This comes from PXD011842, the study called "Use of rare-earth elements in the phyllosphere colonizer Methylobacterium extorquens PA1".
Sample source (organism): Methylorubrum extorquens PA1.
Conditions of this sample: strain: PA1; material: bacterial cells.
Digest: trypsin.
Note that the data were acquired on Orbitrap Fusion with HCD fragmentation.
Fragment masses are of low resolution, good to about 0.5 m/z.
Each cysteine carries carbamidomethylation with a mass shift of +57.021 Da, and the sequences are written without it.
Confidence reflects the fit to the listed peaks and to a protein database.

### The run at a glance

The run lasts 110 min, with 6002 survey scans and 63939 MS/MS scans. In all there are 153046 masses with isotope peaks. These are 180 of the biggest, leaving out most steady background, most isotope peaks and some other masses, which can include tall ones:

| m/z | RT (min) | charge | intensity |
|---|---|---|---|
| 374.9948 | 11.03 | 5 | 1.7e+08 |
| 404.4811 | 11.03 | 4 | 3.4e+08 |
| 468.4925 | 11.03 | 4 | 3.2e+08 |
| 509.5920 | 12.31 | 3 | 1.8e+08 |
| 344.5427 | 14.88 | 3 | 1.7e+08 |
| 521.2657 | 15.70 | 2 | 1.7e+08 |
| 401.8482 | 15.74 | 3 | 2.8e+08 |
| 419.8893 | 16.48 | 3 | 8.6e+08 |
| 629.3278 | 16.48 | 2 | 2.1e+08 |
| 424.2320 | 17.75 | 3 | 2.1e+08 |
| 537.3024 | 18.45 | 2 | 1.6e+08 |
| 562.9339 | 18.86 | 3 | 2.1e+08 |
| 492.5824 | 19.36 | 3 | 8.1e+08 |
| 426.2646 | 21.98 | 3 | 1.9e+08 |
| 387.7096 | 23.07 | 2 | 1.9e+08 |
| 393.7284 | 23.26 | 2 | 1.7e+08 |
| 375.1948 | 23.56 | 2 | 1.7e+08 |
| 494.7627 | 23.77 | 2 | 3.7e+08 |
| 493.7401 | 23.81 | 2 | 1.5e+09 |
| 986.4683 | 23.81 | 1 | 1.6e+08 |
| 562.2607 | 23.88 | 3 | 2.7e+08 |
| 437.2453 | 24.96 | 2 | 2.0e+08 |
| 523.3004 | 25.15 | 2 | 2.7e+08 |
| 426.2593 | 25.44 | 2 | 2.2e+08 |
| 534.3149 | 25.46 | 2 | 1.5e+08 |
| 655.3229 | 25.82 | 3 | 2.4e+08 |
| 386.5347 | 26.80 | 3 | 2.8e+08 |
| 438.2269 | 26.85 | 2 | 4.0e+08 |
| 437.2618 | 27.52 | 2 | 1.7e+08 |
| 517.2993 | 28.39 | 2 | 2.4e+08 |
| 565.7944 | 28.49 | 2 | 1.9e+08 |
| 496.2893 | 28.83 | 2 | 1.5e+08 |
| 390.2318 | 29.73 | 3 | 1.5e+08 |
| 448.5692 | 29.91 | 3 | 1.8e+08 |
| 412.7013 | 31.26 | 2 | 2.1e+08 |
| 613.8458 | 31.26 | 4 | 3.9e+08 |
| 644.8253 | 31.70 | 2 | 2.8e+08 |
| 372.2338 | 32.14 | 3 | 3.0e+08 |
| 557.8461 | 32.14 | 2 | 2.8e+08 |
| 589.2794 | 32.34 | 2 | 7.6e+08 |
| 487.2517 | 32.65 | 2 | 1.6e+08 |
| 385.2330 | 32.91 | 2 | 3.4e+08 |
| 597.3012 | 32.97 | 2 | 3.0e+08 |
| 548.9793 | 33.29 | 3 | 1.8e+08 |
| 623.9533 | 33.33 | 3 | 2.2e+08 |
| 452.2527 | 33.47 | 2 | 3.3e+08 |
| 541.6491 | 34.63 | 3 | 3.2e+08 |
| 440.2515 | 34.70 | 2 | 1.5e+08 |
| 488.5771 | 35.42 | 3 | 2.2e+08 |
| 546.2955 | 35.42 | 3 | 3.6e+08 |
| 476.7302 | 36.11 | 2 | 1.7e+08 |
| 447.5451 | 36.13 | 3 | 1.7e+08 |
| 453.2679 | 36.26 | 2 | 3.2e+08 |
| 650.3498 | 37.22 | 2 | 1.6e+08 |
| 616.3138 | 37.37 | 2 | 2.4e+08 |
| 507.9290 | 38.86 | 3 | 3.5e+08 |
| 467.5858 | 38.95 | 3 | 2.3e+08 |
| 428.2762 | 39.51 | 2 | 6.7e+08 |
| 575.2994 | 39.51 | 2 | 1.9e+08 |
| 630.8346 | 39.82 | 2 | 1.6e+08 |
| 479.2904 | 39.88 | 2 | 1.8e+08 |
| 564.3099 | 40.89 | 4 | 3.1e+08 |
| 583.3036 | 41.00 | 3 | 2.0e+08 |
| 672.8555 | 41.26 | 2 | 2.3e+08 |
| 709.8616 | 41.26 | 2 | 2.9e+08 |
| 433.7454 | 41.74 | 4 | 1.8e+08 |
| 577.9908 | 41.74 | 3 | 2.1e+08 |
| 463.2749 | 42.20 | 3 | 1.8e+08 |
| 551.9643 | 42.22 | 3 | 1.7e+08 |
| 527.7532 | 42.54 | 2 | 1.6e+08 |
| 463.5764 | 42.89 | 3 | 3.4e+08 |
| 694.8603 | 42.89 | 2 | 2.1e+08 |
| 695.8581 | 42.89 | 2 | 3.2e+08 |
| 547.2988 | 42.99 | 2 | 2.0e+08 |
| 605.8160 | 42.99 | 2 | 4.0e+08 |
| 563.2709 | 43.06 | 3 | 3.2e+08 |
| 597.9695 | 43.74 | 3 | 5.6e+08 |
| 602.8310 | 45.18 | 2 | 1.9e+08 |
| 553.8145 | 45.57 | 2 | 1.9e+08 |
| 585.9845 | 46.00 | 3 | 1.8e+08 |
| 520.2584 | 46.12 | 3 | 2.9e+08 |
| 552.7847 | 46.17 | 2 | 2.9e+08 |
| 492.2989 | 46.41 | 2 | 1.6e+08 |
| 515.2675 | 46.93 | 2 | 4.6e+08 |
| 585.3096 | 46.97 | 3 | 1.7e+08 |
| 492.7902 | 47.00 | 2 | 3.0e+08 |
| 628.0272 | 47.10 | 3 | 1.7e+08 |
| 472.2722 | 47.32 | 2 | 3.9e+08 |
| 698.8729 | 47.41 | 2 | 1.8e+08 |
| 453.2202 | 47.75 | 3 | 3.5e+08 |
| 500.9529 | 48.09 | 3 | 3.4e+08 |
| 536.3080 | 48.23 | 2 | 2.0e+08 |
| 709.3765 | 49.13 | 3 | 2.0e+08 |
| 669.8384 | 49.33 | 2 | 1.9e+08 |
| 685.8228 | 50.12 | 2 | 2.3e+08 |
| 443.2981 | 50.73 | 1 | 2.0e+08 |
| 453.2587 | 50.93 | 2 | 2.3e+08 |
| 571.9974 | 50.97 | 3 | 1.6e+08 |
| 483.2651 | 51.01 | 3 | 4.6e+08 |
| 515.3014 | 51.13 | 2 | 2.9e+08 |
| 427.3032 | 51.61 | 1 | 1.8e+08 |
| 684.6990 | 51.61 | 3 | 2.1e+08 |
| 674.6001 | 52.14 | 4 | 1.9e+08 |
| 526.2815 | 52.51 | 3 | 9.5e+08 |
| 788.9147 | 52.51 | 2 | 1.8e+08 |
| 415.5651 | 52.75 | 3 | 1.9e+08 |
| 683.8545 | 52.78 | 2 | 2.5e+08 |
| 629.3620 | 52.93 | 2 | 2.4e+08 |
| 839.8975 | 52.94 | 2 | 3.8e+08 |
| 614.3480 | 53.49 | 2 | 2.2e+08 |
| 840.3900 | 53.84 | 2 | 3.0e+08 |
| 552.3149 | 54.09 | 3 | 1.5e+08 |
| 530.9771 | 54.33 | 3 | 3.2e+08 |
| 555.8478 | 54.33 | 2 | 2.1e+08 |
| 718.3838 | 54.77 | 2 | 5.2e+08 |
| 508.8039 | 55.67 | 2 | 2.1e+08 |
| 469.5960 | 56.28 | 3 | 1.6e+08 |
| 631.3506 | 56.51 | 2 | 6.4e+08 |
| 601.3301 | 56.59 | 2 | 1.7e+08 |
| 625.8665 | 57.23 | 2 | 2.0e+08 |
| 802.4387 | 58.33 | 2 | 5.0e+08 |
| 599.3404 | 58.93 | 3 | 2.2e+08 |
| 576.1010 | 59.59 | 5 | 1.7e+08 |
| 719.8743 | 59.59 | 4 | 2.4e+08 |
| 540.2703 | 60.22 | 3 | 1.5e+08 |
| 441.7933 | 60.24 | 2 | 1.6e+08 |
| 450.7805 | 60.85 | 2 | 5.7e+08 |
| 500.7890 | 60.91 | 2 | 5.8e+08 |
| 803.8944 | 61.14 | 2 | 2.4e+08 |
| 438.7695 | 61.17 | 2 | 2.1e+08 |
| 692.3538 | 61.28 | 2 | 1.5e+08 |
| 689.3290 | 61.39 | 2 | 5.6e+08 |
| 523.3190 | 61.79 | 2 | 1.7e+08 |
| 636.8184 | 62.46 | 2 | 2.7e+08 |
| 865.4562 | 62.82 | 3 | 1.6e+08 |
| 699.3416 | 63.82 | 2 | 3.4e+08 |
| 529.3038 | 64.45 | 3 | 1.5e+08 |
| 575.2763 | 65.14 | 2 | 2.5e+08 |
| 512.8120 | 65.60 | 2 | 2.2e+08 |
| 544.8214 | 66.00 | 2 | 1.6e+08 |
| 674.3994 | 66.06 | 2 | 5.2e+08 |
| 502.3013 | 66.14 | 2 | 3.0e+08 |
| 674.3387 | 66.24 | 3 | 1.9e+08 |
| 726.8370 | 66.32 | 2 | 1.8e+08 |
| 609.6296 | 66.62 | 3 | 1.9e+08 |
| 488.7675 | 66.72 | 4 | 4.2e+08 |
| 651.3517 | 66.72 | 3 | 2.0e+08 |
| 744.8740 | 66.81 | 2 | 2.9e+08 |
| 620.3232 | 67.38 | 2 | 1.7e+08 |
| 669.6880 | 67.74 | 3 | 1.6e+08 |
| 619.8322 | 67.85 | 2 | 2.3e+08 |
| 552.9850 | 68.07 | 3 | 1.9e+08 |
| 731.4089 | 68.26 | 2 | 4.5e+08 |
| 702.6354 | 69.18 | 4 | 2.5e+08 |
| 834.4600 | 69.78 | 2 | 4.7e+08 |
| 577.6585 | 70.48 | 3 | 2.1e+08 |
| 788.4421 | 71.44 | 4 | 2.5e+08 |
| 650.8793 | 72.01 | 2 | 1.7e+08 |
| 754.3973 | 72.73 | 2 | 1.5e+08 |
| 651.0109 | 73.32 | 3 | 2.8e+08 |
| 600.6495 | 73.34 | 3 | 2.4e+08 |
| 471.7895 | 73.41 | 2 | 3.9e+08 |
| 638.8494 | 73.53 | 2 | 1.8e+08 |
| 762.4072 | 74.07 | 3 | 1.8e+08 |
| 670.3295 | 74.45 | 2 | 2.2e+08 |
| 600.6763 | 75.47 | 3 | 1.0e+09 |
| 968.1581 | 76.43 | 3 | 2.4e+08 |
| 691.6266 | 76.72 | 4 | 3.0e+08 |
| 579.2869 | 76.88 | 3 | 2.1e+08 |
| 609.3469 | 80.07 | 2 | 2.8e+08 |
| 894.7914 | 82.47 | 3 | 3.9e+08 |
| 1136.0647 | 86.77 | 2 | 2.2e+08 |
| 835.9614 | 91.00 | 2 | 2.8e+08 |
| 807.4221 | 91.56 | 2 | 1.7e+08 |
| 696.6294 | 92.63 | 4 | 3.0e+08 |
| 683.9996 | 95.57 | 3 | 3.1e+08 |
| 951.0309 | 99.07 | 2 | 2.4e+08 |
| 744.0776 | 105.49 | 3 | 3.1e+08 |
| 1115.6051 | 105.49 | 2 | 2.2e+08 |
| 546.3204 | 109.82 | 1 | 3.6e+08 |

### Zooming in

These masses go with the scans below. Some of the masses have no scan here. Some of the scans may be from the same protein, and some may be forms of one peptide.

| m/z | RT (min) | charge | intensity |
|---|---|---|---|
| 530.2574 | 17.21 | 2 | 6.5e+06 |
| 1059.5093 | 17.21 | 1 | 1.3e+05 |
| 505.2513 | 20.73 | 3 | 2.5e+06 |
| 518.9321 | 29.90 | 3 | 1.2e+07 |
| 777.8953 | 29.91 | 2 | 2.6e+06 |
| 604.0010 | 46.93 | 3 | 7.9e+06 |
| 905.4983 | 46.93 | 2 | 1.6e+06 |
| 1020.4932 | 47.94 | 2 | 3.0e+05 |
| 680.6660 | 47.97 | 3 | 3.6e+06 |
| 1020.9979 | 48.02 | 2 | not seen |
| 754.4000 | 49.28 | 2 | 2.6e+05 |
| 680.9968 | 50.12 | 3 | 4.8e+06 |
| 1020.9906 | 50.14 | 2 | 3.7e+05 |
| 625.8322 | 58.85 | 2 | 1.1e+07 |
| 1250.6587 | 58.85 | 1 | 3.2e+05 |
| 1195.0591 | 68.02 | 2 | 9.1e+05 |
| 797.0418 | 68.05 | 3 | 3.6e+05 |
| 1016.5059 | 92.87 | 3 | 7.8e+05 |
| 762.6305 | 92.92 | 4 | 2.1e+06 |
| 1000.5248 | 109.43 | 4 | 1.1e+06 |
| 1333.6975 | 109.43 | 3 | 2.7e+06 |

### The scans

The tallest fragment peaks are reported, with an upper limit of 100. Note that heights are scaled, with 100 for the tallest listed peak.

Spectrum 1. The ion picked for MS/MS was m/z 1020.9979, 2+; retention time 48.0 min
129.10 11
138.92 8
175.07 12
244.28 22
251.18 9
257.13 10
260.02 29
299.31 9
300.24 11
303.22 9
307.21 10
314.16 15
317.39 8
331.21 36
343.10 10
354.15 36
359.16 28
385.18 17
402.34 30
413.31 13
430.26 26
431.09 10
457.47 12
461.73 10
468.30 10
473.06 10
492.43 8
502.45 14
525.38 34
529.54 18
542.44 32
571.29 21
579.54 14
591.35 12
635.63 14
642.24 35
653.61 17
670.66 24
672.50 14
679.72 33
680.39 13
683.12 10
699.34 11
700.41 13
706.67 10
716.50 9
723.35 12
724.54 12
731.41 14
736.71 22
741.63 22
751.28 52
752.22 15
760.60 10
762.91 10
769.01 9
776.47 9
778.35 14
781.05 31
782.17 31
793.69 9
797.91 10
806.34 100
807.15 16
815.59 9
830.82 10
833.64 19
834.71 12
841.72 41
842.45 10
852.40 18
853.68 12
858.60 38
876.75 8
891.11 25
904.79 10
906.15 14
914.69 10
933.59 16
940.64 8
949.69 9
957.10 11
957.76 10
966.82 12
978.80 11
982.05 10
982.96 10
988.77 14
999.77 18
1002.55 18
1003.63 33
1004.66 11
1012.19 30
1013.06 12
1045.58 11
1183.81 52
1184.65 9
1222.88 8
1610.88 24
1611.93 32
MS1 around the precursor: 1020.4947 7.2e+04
Rank 1: AGMVAPDETTYAYVNGRPK isolated at M+1 (confidence 0.99)
Assigned peaks: 244.28 -> y2, 457.47 -> y4, 571.29 -> y5, 670.66 -> y6, 833.64 -> y7, 904.79 -> y8, 635.63 -> y11^2+, 1610.88 -> y14, 806.34 -> y14^2+, 841.72 -> y15^2+, 891.11 -> y16^2+, 129.10 -> b2, 260.02 -> b3, 359.16 -> b4, 430.26 -> b5, 642.24 -> b7, 815.59 -> y7-H2O, 331.21 -> a4, 402.34 -> a5, 431.09 -> b5 isotope, 834.71 -> y7 isotope

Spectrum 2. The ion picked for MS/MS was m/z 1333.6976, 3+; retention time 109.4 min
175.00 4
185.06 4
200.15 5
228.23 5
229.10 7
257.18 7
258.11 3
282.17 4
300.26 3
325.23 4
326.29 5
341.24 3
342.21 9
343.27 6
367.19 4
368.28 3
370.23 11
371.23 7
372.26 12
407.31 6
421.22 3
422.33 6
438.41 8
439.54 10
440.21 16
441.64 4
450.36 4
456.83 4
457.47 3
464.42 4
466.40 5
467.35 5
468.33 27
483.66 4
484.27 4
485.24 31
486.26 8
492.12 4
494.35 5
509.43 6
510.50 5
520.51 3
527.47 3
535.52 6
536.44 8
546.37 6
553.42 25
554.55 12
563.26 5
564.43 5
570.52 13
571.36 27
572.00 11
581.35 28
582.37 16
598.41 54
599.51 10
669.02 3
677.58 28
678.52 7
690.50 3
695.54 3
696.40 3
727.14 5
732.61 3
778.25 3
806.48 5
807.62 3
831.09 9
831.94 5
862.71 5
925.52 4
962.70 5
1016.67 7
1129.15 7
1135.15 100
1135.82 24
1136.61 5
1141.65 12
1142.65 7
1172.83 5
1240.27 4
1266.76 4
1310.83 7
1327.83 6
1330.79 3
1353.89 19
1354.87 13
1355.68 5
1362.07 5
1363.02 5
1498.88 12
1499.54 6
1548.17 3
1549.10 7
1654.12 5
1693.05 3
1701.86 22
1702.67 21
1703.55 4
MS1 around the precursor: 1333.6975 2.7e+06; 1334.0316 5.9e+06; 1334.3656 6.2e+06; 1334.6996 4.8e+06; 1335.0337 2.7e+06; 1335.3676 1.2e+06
Rank 1: LDAANLPPLVSWGTSPEDIVSILGTVPDPAQIADENKR (confidence 0.90)
Assigned peaks: 546.37 -> y4, 732.61 -> y6, 1141.65 -> y10, 571.36 -> y10^2+, 1353.89 -> y12, 1701.86 -> y32^2+, 229.10 -> b2, 300.26 -> b3, 485.24 -> b5, 598.41 -> b6, 695.54 -> b7, 282.17 -> b3-H2O, 467.35 -> b5-H2O, 468.33 -> b5-NH3, 581.35 -> b6-NH3, 570.52 -> a6, 677.58 -> y12^2+ or b7-H2O, 486.26 -> b5 isotope, 599.51 -> b6 isotope, 1142.65 -> y10 isotope, 1354.87 -> y12 isotope

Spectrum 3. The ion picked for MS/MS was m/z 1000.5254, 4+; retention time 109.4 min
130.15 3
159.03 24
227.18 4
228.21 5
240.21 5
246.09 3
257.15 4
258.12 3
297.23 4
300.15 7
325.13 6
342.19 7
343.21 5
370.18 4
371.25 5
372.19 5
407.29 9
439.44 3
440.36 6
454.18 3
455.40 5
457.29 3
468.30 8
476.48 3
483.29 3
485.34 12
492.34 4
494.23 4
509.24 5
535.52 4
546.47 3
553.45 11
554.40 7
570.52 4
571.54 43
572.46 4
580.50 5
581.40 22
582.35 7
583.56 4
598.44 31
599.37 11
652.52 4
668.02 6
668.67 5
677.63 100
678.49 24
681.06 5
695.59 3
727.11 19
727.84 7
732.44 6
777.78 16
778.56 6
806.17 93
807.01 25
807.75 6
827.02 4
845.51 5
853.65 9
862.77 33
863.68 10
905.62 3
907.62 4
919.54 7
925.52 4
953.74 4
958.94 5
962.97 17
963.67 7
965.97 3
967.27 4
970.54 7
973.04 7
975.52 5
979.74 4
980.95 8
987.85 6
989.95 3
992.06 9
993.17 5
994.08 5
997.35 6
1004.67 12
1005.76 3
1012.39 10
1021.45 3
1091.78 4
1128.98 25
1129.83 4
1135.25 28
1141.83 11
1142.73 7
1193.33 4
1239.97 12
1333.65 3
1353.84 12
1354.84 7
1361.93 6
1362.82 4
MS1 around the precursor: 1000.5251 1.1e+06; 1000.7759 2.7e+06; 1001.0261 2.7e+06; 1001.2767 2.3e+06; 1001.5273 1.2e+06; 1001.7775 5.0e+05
Same neutral mass as scan 2, at another charge and at about the same time. The peaks in common include that scan's b5, b6, b7, y4, y6, y10, y10^2+ and y12.
Rank 1: LDAANLPPLVSWGTSPEDIVSILGTVPDPAQIADENKR (confidence 0.99)
Assigned peaks: 546.47 -> y4, 732.44 -> y6, 845.51 -> y7, 1141.83 -> y10, 571.54 -> y10^2+, 1353.84 -> y12, 677.63 -> y12^2+, 727.11 -> y13^2+, 777.78 -> y14^2+, 806.17 -> y15^2+, 862.77 -> y16^2+, 1012.39 -> y19^2+, 1361.93 -> y26^2+, 300.15 -> b3, 371.25 -> b4, 485.34 -> b5, 598.44 -> b6, 695.59 -> b7, 905.62 -> b9, 1004.67 -> b10, 1091.78 -> b11, 468.30 -> b5-NH3, 581.40 -> b6-NH3, 582.35 -> b6-NH3 isotope, 599.37 -> b6 isotope, 1005.76 -> b10 isotope, 1142.73 -> y10 isotope, 1354.84 -> y12 isotope

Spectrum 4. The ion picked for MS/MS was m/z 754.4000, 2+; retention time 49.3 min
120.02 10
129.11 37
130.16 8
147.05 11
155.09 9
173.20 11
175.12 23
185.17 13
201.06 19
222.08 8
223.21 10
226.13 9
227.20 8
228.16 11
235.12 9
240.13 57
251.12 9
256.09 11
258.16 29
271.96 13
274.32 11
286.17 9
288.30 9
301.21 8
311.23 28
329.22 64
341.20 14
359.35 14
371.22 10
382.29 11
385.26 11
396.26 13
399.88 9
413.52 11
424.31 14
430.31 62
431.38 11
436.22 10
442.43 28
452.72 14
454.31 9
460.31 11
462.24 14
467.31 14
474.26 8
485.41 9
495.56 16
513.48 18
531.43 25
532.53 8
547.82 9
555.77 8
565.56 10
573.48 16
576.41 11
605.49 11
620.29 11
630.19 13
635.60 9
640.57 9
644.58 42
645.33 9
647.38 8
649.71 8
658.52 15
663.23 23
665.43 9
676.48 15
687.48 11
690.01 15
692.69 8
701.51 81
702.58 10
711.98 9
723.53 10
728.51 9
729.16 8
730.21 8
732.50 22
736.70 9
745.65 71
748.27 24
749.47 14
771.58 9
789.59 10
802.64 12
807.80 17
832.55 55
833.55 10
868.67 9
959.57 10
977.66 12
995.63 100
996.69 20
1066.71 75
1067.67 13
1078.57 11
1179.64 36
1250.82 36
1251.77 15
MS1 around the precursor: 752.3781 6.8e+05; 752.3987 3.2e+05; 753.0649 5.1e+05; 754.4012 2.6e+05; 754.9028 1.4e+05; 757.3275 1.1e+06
Rank 1: EKALAYMGLTPGTR (confidence 0.99)
Assigned peaks: 175.12 -> y1, 430.31 -> y4, 531.43 -> y5, 644.58 -> y6, 701.51 -> y7, 832.55 -> y8, 995.63 -> y9, 1066.71 -> y10, 1179.64 -> y11, 1250.82 -> y12, 690.01 -> y13^2+, 329.22 -> b3, 442.43 -> b4, 513.48 -> b5, 676.48 -> b6, 977.66 -> b9, 311.23 -> b3-H2O, 658.52 -> b6-H2O, 301.21 -> a3, 485.41 -> a5, 745.65 -> precursor-H2O^2+, 431.38 -> y4 isotope, 532.53 -> y5 isotope, 702.58 -> y7 isotope, 833.55 -> y8 isotope, 996.69 -> y9 isotope, 1067.67 -> y10 isotope, 1251.77 -> y12 isotope

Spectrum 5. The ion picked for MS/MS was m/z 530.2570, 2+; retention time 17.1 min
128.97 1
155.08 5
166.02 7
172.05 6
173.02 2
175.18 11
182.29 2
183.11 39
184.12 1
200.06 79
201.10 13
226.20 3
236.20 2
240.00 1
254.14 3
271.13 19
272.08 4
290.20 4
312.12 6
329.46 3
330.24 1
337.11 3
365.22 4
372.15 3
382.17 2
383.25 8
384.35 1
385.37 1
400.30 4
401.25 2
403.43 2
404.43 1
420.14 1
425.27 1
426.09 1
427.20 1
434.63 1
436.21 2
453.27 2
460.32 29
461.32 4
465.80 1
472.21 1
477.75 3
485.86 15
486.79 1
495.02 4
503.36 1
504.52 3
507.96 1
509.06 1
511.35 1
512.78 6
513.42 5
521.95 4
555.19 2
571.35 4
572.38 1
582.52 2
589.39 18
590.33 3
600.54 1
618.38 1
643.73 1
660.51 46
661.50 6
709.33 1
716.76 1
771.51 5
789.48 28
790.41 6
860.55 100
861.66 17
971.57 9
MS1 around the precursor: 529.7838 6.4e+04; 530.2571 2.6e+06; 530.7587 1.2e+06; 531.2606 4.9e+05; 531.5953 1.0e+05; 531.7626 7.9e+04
Rank 1: AQAEAEGIDR (confidence 0.99)
Assigned peaks: 175.18 -> y1, 290.20 -> y2, 460.32 -> y4, 589.39 -> y5, 660.51 -> y6, 789.48 -> y7, 860.55 -> y8, 495.02 -> y9^2+, 200.06 -> b2, 271.13 -> b3, 400.30 -> b4, 571.35 -> y5-H2O, 771.51 -> y7-H2O, 971.57 -> y9-NH3, 485.86 -> y9-H2O^2+, 183.11 -> b2-NH3, 254.14 -> b3-NH3, 383.25 -> b4-NH3, 172.05 -> a2, 372.15 -> a4, 384.35 -> b4-NH3 isotope, 461.32 -> y4 isotope, 590.33 -> y5 isotope, 661.50 -> y6 isotope, 790.41 -> y7 isotope, 861.66 -> y8 isotope

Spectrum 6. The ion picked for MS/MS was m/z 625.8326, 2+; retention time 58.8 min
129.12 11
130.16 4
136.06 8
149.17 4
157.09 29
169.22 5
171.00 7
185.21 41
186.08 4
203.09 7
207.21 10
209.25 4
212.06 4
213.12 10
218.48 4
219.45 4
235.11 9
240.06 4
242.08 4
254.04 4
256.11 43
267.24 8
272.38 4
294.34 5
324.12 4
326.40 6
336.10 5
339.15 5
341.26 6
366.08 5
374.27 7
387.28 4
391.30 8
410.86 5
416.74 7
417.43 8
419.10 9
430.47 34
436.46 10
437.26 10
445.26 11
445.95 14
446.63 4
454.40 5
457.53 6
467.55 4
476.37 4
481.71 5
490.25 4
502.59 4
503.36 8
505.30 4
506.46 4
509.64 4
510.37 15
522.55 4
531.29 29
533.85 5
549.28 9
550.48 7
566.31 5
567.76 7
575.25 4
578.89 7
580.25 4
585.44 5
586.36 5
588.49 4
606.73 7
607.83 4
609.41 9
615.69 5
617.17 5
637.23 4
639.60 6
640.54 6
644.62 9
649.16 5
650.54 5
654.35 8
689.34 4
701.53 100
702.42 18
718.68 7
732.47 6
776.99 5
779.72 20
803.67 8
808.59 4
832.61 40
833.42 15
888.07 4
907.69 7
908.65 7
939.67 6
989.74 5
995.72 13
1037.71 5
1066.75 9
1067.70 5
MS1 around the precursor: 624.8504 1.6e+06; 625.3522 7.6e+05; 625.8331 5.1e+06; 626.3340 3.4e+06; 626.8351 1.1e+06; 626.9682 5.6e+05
Compared with scan 4, this peptide measures about 257.13 Da lighter. Shared peaks include that scan's y4, y5, y6, y7, y8, y9 and y10. Shifted by that mass: scan 4's b4 to 185.21 (b2 here), b5 to 256.11 (b3 here), b6 to 419.10 (b4 here).
Rank 1: ALAYMGLTPGTR (confidence 0.99)
Assigned peaks: 430.47 -> y4, 531.29 -> y5, 644.62 -> y6, 701.53 -> y7, 832.61 -> y8, 995.72 -> y9, 1066.75 -> y10, 185.21 -> b2, 256.11 -> b3, 419.10 -> b4, 391.30 -> a4, 157.09 -> a2 or y1-H2O, 833.42 -> y8 isotope, 1067.70 -> y10 isotope

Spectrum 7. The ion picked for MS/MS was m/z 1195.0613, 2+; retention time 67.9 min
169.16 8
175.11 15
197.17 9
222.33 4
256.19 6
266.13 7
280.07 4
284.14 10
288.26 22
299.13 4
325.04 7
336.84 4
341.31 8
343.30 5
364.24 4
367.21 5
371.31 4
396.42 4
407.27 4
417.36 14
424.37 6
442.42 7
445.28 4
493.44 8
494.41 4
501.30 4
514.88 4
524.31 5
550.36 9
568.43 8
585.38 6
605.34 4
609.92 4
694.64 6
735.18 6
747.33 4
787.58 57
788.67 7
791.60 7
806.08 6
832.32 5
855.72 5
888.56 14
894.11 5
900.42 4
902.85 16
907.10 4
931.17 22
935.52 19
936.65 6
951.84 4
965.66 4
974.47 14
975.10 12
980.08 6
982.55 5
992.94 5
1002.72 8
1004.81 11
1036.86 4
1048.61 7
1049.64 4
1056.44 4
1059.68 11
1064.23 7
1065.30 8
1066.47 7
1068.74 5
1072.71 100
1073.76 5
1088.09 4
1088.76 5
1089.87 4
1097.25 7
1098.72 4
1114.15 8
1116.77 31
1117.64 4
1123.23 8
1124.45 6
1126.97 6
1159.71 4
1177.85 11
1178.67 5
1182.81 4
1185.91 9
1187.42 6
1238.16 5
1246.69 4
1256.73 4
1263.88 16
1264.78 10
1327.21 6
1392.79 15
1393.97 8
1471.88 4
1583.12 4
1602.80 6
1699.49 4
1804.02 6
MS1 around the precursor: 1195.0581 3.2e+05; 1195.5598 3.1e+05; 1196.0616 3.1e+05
Rank 1: GSTPVSGPENAEFGGNTPCLEIR (confidence 0.99)
Assigned peaks: 175.11 -> y1, 288.26 -> y2, 417.36 -> y3, 787.58 -> y6, 888.56 -> y7, 1002.72 -> y8, 1059.68 -> y9, 1116.77 -> y10, 1263.88 -> y11, 1392.79 -> y12, 1804.02 -> y16, 902.85 -> y16^2+, 931.17 -> y17^2+, 974.47 -> y18^2+, 1072.71 -> y20^2+, 1123.23 -> y21^2+, 343.30 -> b4, 442.42 -> b5, 1602.80 -> b17, 1246.69 -> y11-NH3, 424.37 -> b5-H2O, 568.43 -> b7-H2O, 1256.73 -> b13-NH3, 501.30 -> a6, 1185.91 -> precursor-H2O^2+, 788.67 -> y6 isotope, 1117.64 -> y10 isotope, 1264.78 -> y11 isotope, 1393.97 -> y12 isotope

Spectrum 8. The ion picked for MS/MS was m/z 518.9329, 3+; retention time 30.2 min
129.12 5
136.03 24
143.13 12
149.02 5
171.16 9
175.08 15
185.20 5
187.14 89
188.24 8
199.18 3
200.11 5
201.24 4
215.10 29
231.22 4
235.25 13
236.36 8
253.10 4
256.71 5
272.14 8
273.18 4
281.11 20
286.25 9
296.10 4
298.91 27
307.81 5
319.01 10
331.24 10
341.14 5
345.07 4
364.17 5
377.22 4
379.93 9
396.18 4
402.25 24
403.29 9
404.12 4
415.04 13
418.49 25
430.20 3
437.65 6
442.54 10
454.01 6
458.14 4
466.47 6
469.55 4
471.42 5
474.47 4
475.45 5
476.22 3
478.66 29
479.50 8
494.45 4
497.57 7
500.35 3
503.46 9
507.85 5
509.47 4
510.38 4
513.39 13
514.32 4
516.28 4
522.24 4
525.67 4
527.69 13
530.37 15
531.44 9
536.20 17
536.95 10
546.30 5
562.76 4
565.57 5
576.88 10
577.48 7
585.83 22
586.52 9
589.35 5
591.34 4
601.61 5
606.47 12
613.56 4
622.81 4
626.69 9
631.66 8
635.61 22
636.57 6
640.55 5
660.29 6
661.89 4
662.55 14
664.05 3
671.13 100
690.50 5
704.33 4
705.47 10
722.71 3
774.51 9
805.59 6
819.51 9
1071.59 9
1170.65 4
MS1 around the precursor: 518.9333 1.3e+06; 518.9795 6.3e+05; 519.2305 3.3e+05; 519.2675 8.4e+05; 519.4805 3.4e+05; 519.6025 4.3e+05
Rank 1: TLAVVDHNVQTSDR (confidence 0.99)
Assigned peaks: 175.08 -> y1, 377.22 -> y3, 606.47 -> y5, 705.47 -> y6, 819.51 -> y7, 1071.59 -> y9, 536.20 -> y9^2+, 1170.65 -> y10, 585.83 -> y10^2+, 635.61 -> y11^2+, 671.13 -> y12^2+, 215.10 -> b2, 286.25 -> b3, 475.45 -> b9^2+, 272.14 -> y2-H2O, 576.88 -> y10-H2O^2+, 530.37 -> b10-H2O^2+, 187.14 -> a2, 513.39 -> precursor-H2O^3+

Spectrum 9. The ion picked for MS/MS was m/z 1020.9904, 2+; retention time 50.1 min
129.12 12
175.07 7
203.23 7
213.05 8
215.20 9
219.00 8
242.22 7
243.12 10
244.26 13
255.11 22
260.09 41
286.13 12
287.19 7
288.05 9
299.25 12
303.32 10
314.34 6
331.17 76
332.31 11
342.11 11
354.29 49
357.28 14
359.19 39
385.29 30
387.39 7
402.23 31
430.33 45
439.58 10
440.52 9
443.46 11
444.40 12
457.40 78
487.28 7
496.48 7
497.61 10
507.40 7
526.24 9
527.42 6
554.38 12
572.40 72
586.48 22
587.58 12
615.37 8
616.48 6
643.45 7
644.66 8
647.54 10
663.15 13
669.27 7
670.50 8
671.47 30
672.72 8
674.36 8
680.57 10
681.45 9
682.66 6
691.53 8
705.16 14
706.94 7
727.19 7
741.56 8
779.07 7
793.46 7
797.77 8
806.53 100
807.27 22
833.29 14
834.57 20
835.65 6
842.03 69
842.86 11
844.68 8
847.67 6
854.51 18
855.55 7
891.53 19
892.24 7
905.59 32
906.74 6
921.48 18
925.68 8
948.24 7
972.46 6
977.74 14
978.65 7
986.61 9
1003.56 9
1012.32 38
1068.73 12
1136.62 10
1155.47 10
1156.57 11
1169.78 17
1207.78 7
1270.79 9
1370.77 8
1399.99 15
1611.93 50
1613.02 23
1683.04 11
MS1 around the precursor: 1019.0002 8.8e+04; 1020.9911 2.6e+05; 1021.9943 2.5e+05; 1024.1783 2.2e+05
Rank 1: AGMVAPDETTYAYVN(+0.98)GRPK (confidence 0.99)
Assigned peaks: 244.26 -> y2, 457.40 -> y4, 572.40 -> y5, 671.47 -> y6, 834.57 -> y7, 905.59 -> y8, 1068.73 -> y9, 1169.78 -> y10, 1270.79 -> y11, 1611.93 -> y14, 806.53 -> y14^2+, 1683.04 -> y15, 842.03 -> y15^2+, 891.53 -> y16^2+, 129.12 -> b2, 260.09 -> b3, 359.19 -> b4, 430.33 -> b5, 1136.62 -> b11, 1207.78 -> b12, 1370.77 -> b13, 554.38 -> y5-H2O, 242.22 -> b3-H2O, 854.51 -> b9-H2O, 402.23 -> a5, 1012.32 -> precursor-H2O^2+, 835.65 -> y7 isotope, 855.55 -> b9-H2O isotope, 906.74 -> y8 isotope, 1613.02 -> y14 isotope

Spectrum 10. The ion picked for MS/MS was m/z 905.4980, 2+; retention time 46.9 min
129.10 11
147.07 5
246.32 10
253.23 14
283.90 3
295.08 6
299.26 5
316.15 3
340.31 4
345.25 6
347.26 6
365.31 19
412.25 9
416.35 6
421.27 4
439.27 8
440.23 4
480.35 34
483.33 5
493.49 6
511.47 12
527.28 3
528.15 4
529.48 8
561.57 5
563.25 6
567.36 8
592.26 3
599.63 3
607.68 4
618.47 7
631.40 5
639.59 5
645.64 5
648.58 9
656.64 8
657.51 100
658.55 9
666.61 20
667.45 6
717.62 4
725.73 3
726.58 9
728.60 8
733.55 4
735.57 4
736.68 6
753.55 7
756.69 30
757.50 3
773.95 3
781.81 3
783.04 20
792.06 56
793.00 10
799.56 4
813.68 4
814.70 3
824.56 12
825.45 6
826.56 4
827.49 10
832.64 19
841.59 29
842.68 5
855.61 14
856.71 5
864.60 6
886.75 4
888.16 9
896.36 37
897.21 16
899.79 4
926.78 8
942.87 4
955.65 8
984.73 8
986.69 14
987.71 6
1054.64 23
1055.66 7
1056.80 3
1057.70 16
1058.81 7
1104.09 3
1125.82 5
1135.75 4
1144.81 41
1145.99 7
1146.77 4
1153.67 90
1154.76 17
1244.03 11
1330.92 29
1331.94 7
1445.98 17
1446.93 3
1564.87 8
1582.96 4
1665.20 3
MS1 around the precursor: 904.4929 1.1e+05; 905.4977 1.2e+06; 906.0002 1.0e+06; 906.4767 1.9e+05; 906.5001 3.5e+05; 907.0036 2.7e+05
Rank 1: KVHDSVSAMVVPGSGLVK (confidence 0.99)
Assigned peaks: 246.32 -> y2, 416.35 -> y4, 657.51 -> y7, 756.69 -> y8, 855.61 -> y9, 986.69 -> y10, 1057.70 -> y11, 529.48 -> y11^2+, 1144.81 -> y12, 1330.92 -> y14, 1445.98 -> y15, 1582.96 -> y16, 792.06 -> y16^2+, 841.59 -> y17^2+, 365.31 -> b3, 480.35 -> b4, 567.36 -> b5, 666.61 -> b6, 753.55 -> b7, 824.56 -> b8, 955.65 -> b9, 1054.64 -> b10, 1153.67 -> b11, 726.58 -> b15^2+, 1564.87 -> b16, 639.59 -> y7-H2O, 347.26 -> b3-H2O, 648.58 -> b6-H2O, 735.57 -> b7-H2O, 1135.75 -> b11-H2O, 783.04 -> b16^2+ or y16-H2O^2+, 832.64 -> b17^2+ or y17-H2O^2+, 896.36 -> precursor-H2O^2+, 658.55 -> y7 isotope, 667.45 -> b6 isotope, 757.50 -> y8 isotope, 825.45 -> b8 isotope, 856.71 -> y9 isotope, 987.71 -> y10 isotope, 1055.66 -> b10 isotope, 1058.81 -> y11 isotope, 1145.99 -> y12 isotope, 1154.76 -> b11 isotope, 1331.94 -> y14 isotope, 1446.93 -> y15 isotope

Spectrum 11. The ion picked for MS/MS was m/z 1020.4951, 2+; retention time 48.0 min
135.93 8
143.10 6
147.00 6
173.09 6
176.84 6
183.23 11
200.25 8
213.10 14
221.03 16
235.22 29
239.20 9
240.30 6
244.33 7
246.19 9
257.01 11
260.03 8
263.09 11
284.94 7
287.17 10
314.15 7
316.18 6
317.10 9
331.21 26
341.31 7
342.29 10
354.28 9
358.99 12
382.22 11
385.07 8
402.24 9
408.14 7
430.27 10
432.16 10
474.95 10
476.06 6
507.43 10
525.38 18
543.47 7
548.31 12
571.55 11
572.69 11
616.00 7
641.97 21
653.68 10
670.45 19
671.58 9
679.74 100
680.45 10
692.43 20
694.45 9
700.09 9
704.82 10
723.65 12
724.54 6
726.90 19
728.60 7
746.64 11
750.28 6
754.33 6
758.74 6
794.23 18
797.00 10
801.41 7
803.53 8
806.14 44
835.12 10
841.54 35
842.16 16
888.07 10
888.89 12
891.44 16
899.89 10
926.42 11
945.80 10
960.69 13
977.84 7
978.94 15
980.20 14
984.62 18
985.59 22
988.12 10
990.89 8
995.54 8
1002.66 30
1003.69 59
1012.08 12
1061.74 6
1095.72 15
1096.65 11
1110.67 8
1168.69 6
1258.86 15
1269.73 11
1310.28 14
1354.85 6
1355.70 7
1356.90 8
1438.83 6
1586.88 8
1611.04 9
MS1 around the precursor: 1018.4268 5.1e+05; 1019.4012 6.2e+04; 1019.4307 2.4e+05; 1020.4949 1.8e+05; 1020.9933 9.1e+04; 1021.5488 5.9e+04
Compared with scan 9, the neutral mass is about 0.99 Da lighter. The peaks in common include scan 9's b3, b4, b5, y2, y14^2+ and y15^2+.
Rank 1: AGMVAPDETTYAYVNGRPK (confidence 0.99)
Assigned peaks: 147.00 -> y1, 244.33 -> y2, 571.55 -> y5, 670.45 -> y6, 1168.69 -> y10, 1269.73 -> y11, 700.09 -> y12^2+, 806.14 -> y14^2+, 841.54 -> y15^2+, 260.03 -> b3, 358.99 -> b4, 430.27 -> b5, 382.22 -> y3-H2O, 341.31 -> b4-H2O, 754.33 -> b8-NH3, 331.21 -> a4, 402.24 -> a5, 135.93 -> imm. Y, 671.58 -> y6 isotope

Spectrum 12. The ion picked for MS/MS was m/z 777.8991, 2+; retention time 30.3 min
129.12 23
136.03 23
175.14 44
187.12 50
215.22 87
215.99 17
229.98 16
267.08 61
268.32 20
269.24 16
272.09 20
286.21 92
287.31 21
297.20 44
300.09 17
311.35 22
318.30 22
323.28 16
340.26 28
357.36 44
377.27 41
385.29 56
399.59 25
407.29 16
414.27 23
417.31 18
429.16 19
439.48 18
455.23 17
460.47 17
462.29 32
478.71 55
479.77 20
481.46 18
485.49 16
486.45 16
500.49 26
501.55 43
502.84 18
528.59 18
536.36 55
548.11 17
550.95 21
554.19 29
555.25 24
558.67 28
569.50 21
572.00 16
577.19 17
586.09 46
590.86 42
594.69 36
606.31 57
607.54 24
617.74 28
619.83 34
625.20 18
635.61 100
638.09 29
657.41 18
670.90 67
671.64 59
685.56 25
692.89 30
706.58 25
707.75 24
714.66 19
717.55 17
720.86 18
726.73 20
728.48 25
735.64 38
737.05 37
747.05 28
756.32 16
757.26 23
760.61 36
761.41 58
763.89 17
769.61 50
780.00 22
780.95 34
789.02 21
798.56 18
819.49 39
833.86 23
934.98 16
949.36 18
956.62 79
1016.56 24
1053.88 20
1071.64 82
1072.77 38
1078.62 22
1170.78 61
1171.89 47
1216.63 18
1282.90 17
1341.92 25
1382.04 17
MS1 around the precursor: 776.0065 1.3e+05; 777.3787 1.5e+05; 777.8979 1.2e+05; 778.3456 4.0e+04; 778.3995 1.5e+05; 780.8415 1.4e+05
The same neutral mass as scan 8, in a different charge state and at about the same time. Recurring here: scan 8's y5, y7, y9, y9^2+, y10, y10^2+, y11^2+ and y12^2+.
Rank 1: TLAVVDHNVQTSDR (confidence 0.99)
Assigned peaks: 175.14 -> y1, 377.27 -> y3, 606.31 -> y5, 819.49 -> y7, 956.62 -> y8, 1071.64 -> y9, 536.36 -> y9^2+, 1170.78 -> y10, 586.09 -> y10^2+, 635.61 -> y11^2+, 670.90 -> y12^2+, 215.22 -> b2, 286.21 -> b3, 385.29 -> b4, 187.12 -> a2, 1072.77 -> y9 isotope, 1171.89 -> y10 isotope

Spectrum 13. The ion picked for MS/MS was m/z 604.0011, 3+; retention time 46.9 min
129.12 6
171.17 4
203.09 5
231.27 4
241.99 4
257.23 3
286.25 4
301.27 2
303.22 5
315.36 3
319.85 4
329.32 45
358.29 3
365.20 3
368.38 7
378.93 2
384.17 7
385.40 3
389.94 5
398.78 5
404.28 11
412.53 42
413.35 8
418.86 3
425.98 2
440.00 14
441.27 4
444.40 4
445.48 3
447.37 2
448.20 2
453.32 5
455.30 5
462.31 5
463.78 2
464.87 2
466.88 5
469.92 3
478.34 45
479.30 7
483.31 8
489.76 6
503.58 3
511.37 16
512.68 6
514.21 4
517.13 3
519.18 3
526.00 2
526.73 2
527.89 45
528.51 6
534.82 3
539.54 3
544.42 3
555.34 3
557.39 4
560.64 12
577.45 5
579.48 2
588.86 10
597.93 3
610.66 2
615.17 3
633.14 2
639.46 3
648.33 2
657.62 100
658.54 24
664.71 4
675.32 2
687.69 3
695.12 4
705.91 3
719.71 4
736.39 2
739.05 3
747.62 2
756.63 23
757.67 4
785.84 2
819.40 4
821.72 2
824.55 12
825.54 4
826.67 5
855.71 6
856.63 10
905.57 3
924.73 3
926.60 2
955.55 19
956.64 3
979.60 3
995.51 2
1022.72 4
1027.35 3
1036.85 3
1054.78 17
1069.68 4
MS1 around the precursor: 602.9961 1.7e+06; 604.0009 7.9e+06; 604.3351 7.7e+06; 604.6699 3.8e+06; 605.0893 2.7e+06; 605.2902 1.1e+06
The same neutral mass as scan 10, at another charge and at about the same time. Shared peaks include that scan's b8, b9, b10, y7, y8 and y9.
Rank 1: KVHDSVSAMVVPGSGLVK (confidence 0.90)
Assigned peaks: 503.58 -> y5, 560.64 -> y6, 657.62 -> y7, 329.32 -> y7^2+, 756.63 -> y8, 855.71 -> y9, 824.55 -> b8, 955.55 -> b9, 478.34 -> b9^2+, 1054.78 -> b10, 527.89 -> b10^2+, 658.54 -> y7 isotope, 757.67 -> y8 isotope, 825.54 -> b8 isotope, 956.64 -> b9 isotope

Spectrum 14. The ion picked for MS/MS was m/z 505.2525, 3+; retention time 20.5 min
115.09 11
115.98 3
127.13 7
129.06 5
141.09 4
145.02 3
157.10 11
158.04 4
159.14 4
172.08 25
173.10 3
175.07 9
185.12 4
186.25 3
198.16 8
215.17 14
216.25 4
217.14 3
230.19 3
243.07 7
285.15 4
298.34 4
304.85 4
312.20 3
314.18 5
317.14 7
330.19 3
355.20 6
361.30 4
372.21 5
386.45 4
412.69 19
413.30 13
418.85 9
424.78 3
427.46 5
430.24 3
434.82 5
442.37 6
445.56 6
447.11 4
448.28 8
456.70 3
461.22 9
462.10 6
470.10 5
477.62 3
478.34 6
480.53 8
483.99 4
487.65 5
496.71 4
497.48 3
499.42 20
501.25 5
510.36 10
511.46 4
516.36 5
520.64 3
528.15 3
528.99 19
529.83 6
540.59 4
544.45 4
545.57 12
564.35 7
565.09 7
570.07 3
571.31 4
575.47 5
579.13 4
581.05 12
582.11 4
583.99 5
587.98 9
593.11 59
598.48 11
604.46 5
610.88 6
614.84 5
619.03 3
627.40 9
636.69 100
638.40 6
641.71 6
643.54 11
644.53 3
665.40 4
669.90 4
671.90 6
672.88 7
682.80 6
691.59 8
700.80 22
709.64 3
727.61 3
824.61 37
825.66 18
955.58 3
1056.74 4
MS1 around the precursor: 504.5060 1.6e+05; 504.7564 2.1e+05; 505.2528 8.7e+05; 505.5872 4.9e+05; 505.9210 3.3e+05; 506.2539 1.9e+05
Rank 1: GGGASGATMPEKRPTP (confidence 0.99)
Assigned peaks: 314.18 -> y3, 598.48 -> y5, 727.61 -> y6, 824.61 -> y7, 412.69 -> y7^2+, 955.58 -> y8, 1056.74 -> y9, 528.99 -> y9^2+, 593.11 -> y11^2+, 636.69 -> y12^2+, 700.80 -> y14^2+, 115.09 -> b2, 172.08 -> b3, 243.07 -> b4, 330.19 -> b5, 627.40 -> y12-H2O^2+, 215.17 -> a4, 499.42 -> precursor-H2O^3+, 825.66 -> y7 isotope

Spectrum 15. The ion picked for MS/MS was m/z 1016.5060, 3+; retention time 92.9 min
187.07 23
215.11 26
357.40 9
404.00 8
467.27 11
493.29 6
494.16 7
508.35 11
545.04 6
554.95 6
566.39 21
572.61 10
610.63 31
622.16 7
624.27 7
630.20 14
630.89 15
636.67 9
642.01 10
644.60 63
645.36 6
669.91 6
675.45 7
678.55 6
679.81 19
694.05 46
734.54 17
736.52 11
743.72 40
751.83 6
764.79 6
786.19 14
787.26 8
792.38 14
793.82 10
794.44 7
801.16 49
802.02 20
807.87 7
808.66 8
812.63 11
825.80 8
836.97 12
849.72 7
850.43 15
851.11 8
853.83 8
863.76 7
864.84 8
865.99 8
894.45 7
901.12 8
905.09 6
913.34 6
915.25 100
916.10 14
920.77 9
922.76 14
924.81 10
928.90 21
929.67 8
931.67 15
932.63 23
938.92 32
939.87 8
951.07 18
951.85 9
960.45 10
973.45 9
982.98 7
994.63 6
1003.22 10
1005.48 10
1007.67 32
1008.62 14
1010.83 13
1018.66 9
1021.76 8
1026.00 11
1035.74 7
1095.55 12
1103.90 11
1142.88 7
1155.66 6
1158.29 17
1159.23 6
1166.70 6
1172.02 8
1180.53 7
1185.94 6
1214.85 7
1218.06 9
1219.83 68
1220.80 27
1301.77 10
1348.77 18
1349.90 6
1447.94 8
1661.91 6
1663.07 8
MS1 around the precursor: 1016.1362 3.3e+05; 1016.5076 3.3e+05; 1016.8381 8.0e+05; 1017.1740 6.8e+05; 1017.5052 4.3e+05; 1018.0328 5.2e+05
Rank 1: TLYDKIWDDHVVDVEPDGSALLYIDR (confidence 0.99)
Assigned peaks: 566.39 -> y4, 863.76 -> y7, 1007.67 -> y9, 1219.83 -> y11, 1348.77 -> y12, 1447.94 -> y13, 1661.91 -> y15, 982.98 -> y25^3+, 215.11 -> b2, 493.29 -> b4, 734.54 -> b6, 920.77 -> b7, 1035.74 -> b8, 644.60 -> b10^2+, 694.05 -> b11^2+, 743.72 -> b12^2+, 801.16 -> b13^2+, 850.43 -> b14^2+, 915.25 -> b15^2+, 932.63 -> y8-H2O, 1018.66 -> b8-NH3, 610.63 -> b15^3+ or y11^2+, 1010.83 -> precursor-H2O^3+, 1008.62 -> y9 isotope, 1220.80 -> y11 isotope, 1349.90 -> y12 isotope, 1663.07 -> y15 isotope

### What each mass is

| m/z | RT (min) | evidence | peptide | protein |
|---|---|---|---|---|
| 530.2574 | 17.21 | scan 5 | AQAEAEGIDR | leuC |
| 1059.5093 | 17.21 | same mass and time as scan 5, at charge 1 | AQAEAEGIDR | leuC |
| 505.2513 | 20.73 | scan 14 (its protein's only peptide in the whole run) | GGGASGATMPEKRPTP | Peptidase S10 (A0AAX3WHB3) (rests on one peptide) |
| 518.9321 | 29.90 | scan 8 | TLAVVDHNVQTSDR | leuC |
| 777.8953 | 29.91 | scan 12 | TLAVVDHNVQTSDR | leuC |
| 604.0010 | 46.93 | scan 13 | KVHDSVSAMVVPGSGLVK | leuC |
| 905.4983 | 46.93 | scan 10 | KVHDSVSAMVVPGSGLVK | leuC |
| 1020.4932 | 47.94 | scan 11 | AGMVAPDETTYAYVNGRPK | leuC |
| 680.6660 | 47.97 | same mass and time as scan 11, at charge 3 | AGMVAPDETTYAYVNGRPK | leuC |
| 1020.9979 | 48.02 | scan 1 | AGMVAPDETTYAYVNGRPK isolated at M+1 | leuC |
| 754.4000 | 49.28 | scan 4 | EKALAYMGLTPGTR | leuC |
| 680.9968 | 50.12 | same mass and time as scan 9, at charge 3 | AGMVAPDETTYAYVN(+0.98)GRPK | leuC |
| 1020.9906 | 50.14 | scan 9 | AGMVAPDETTYAYVN(+0.98)GRPK | leuC |
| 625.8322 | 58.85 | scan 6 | ALAYMGLTPGTR | leuC |
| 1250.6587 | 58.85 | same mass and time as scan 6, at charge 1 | ALAYMGLTPGTR | leuC |
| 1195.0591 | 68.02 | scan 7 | GSTPVSGPENAEFGGNTPCLEIR | MBL fold metallo-hydrolase (A0A1S1P440) |
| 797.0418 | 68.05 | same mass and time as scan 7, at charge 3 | GSTPVSGPENAEFGGNTPCLEIR | MBL fold metallo-hydrolase (A0A1S1P440) |
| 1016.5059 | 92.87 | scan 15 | TLYDKIWDDHVVDVEPDGSALLYIDR | leuC |
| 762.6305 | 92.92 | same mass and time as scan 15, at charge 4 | TLYDKIWDDHVVDVEPDGSALLYIDR | leuC |
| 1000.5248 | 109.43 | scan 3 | LDAANLPPLVSWGTSPEDIVSILGTVPDPAQIADENKR | leuC |
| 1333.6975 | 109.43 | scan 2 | LDAANLPPLVSWGTSPEDIVSILGTVPDPAQIADENKR | leuC |

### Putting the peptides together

- Scans 1, 2, 3, 4, 5, 6, 8, 9, 10, 11, 12, 13 and 15: 8 peptides of 3-isopropylmalate dehydratase large subunit (leuC, B7KRK4, Methylorubrum extorquens). These scans cover residues 6-31, 59-72, 232-250, 281-318, 322-335 and 368-395 of its 469 residues.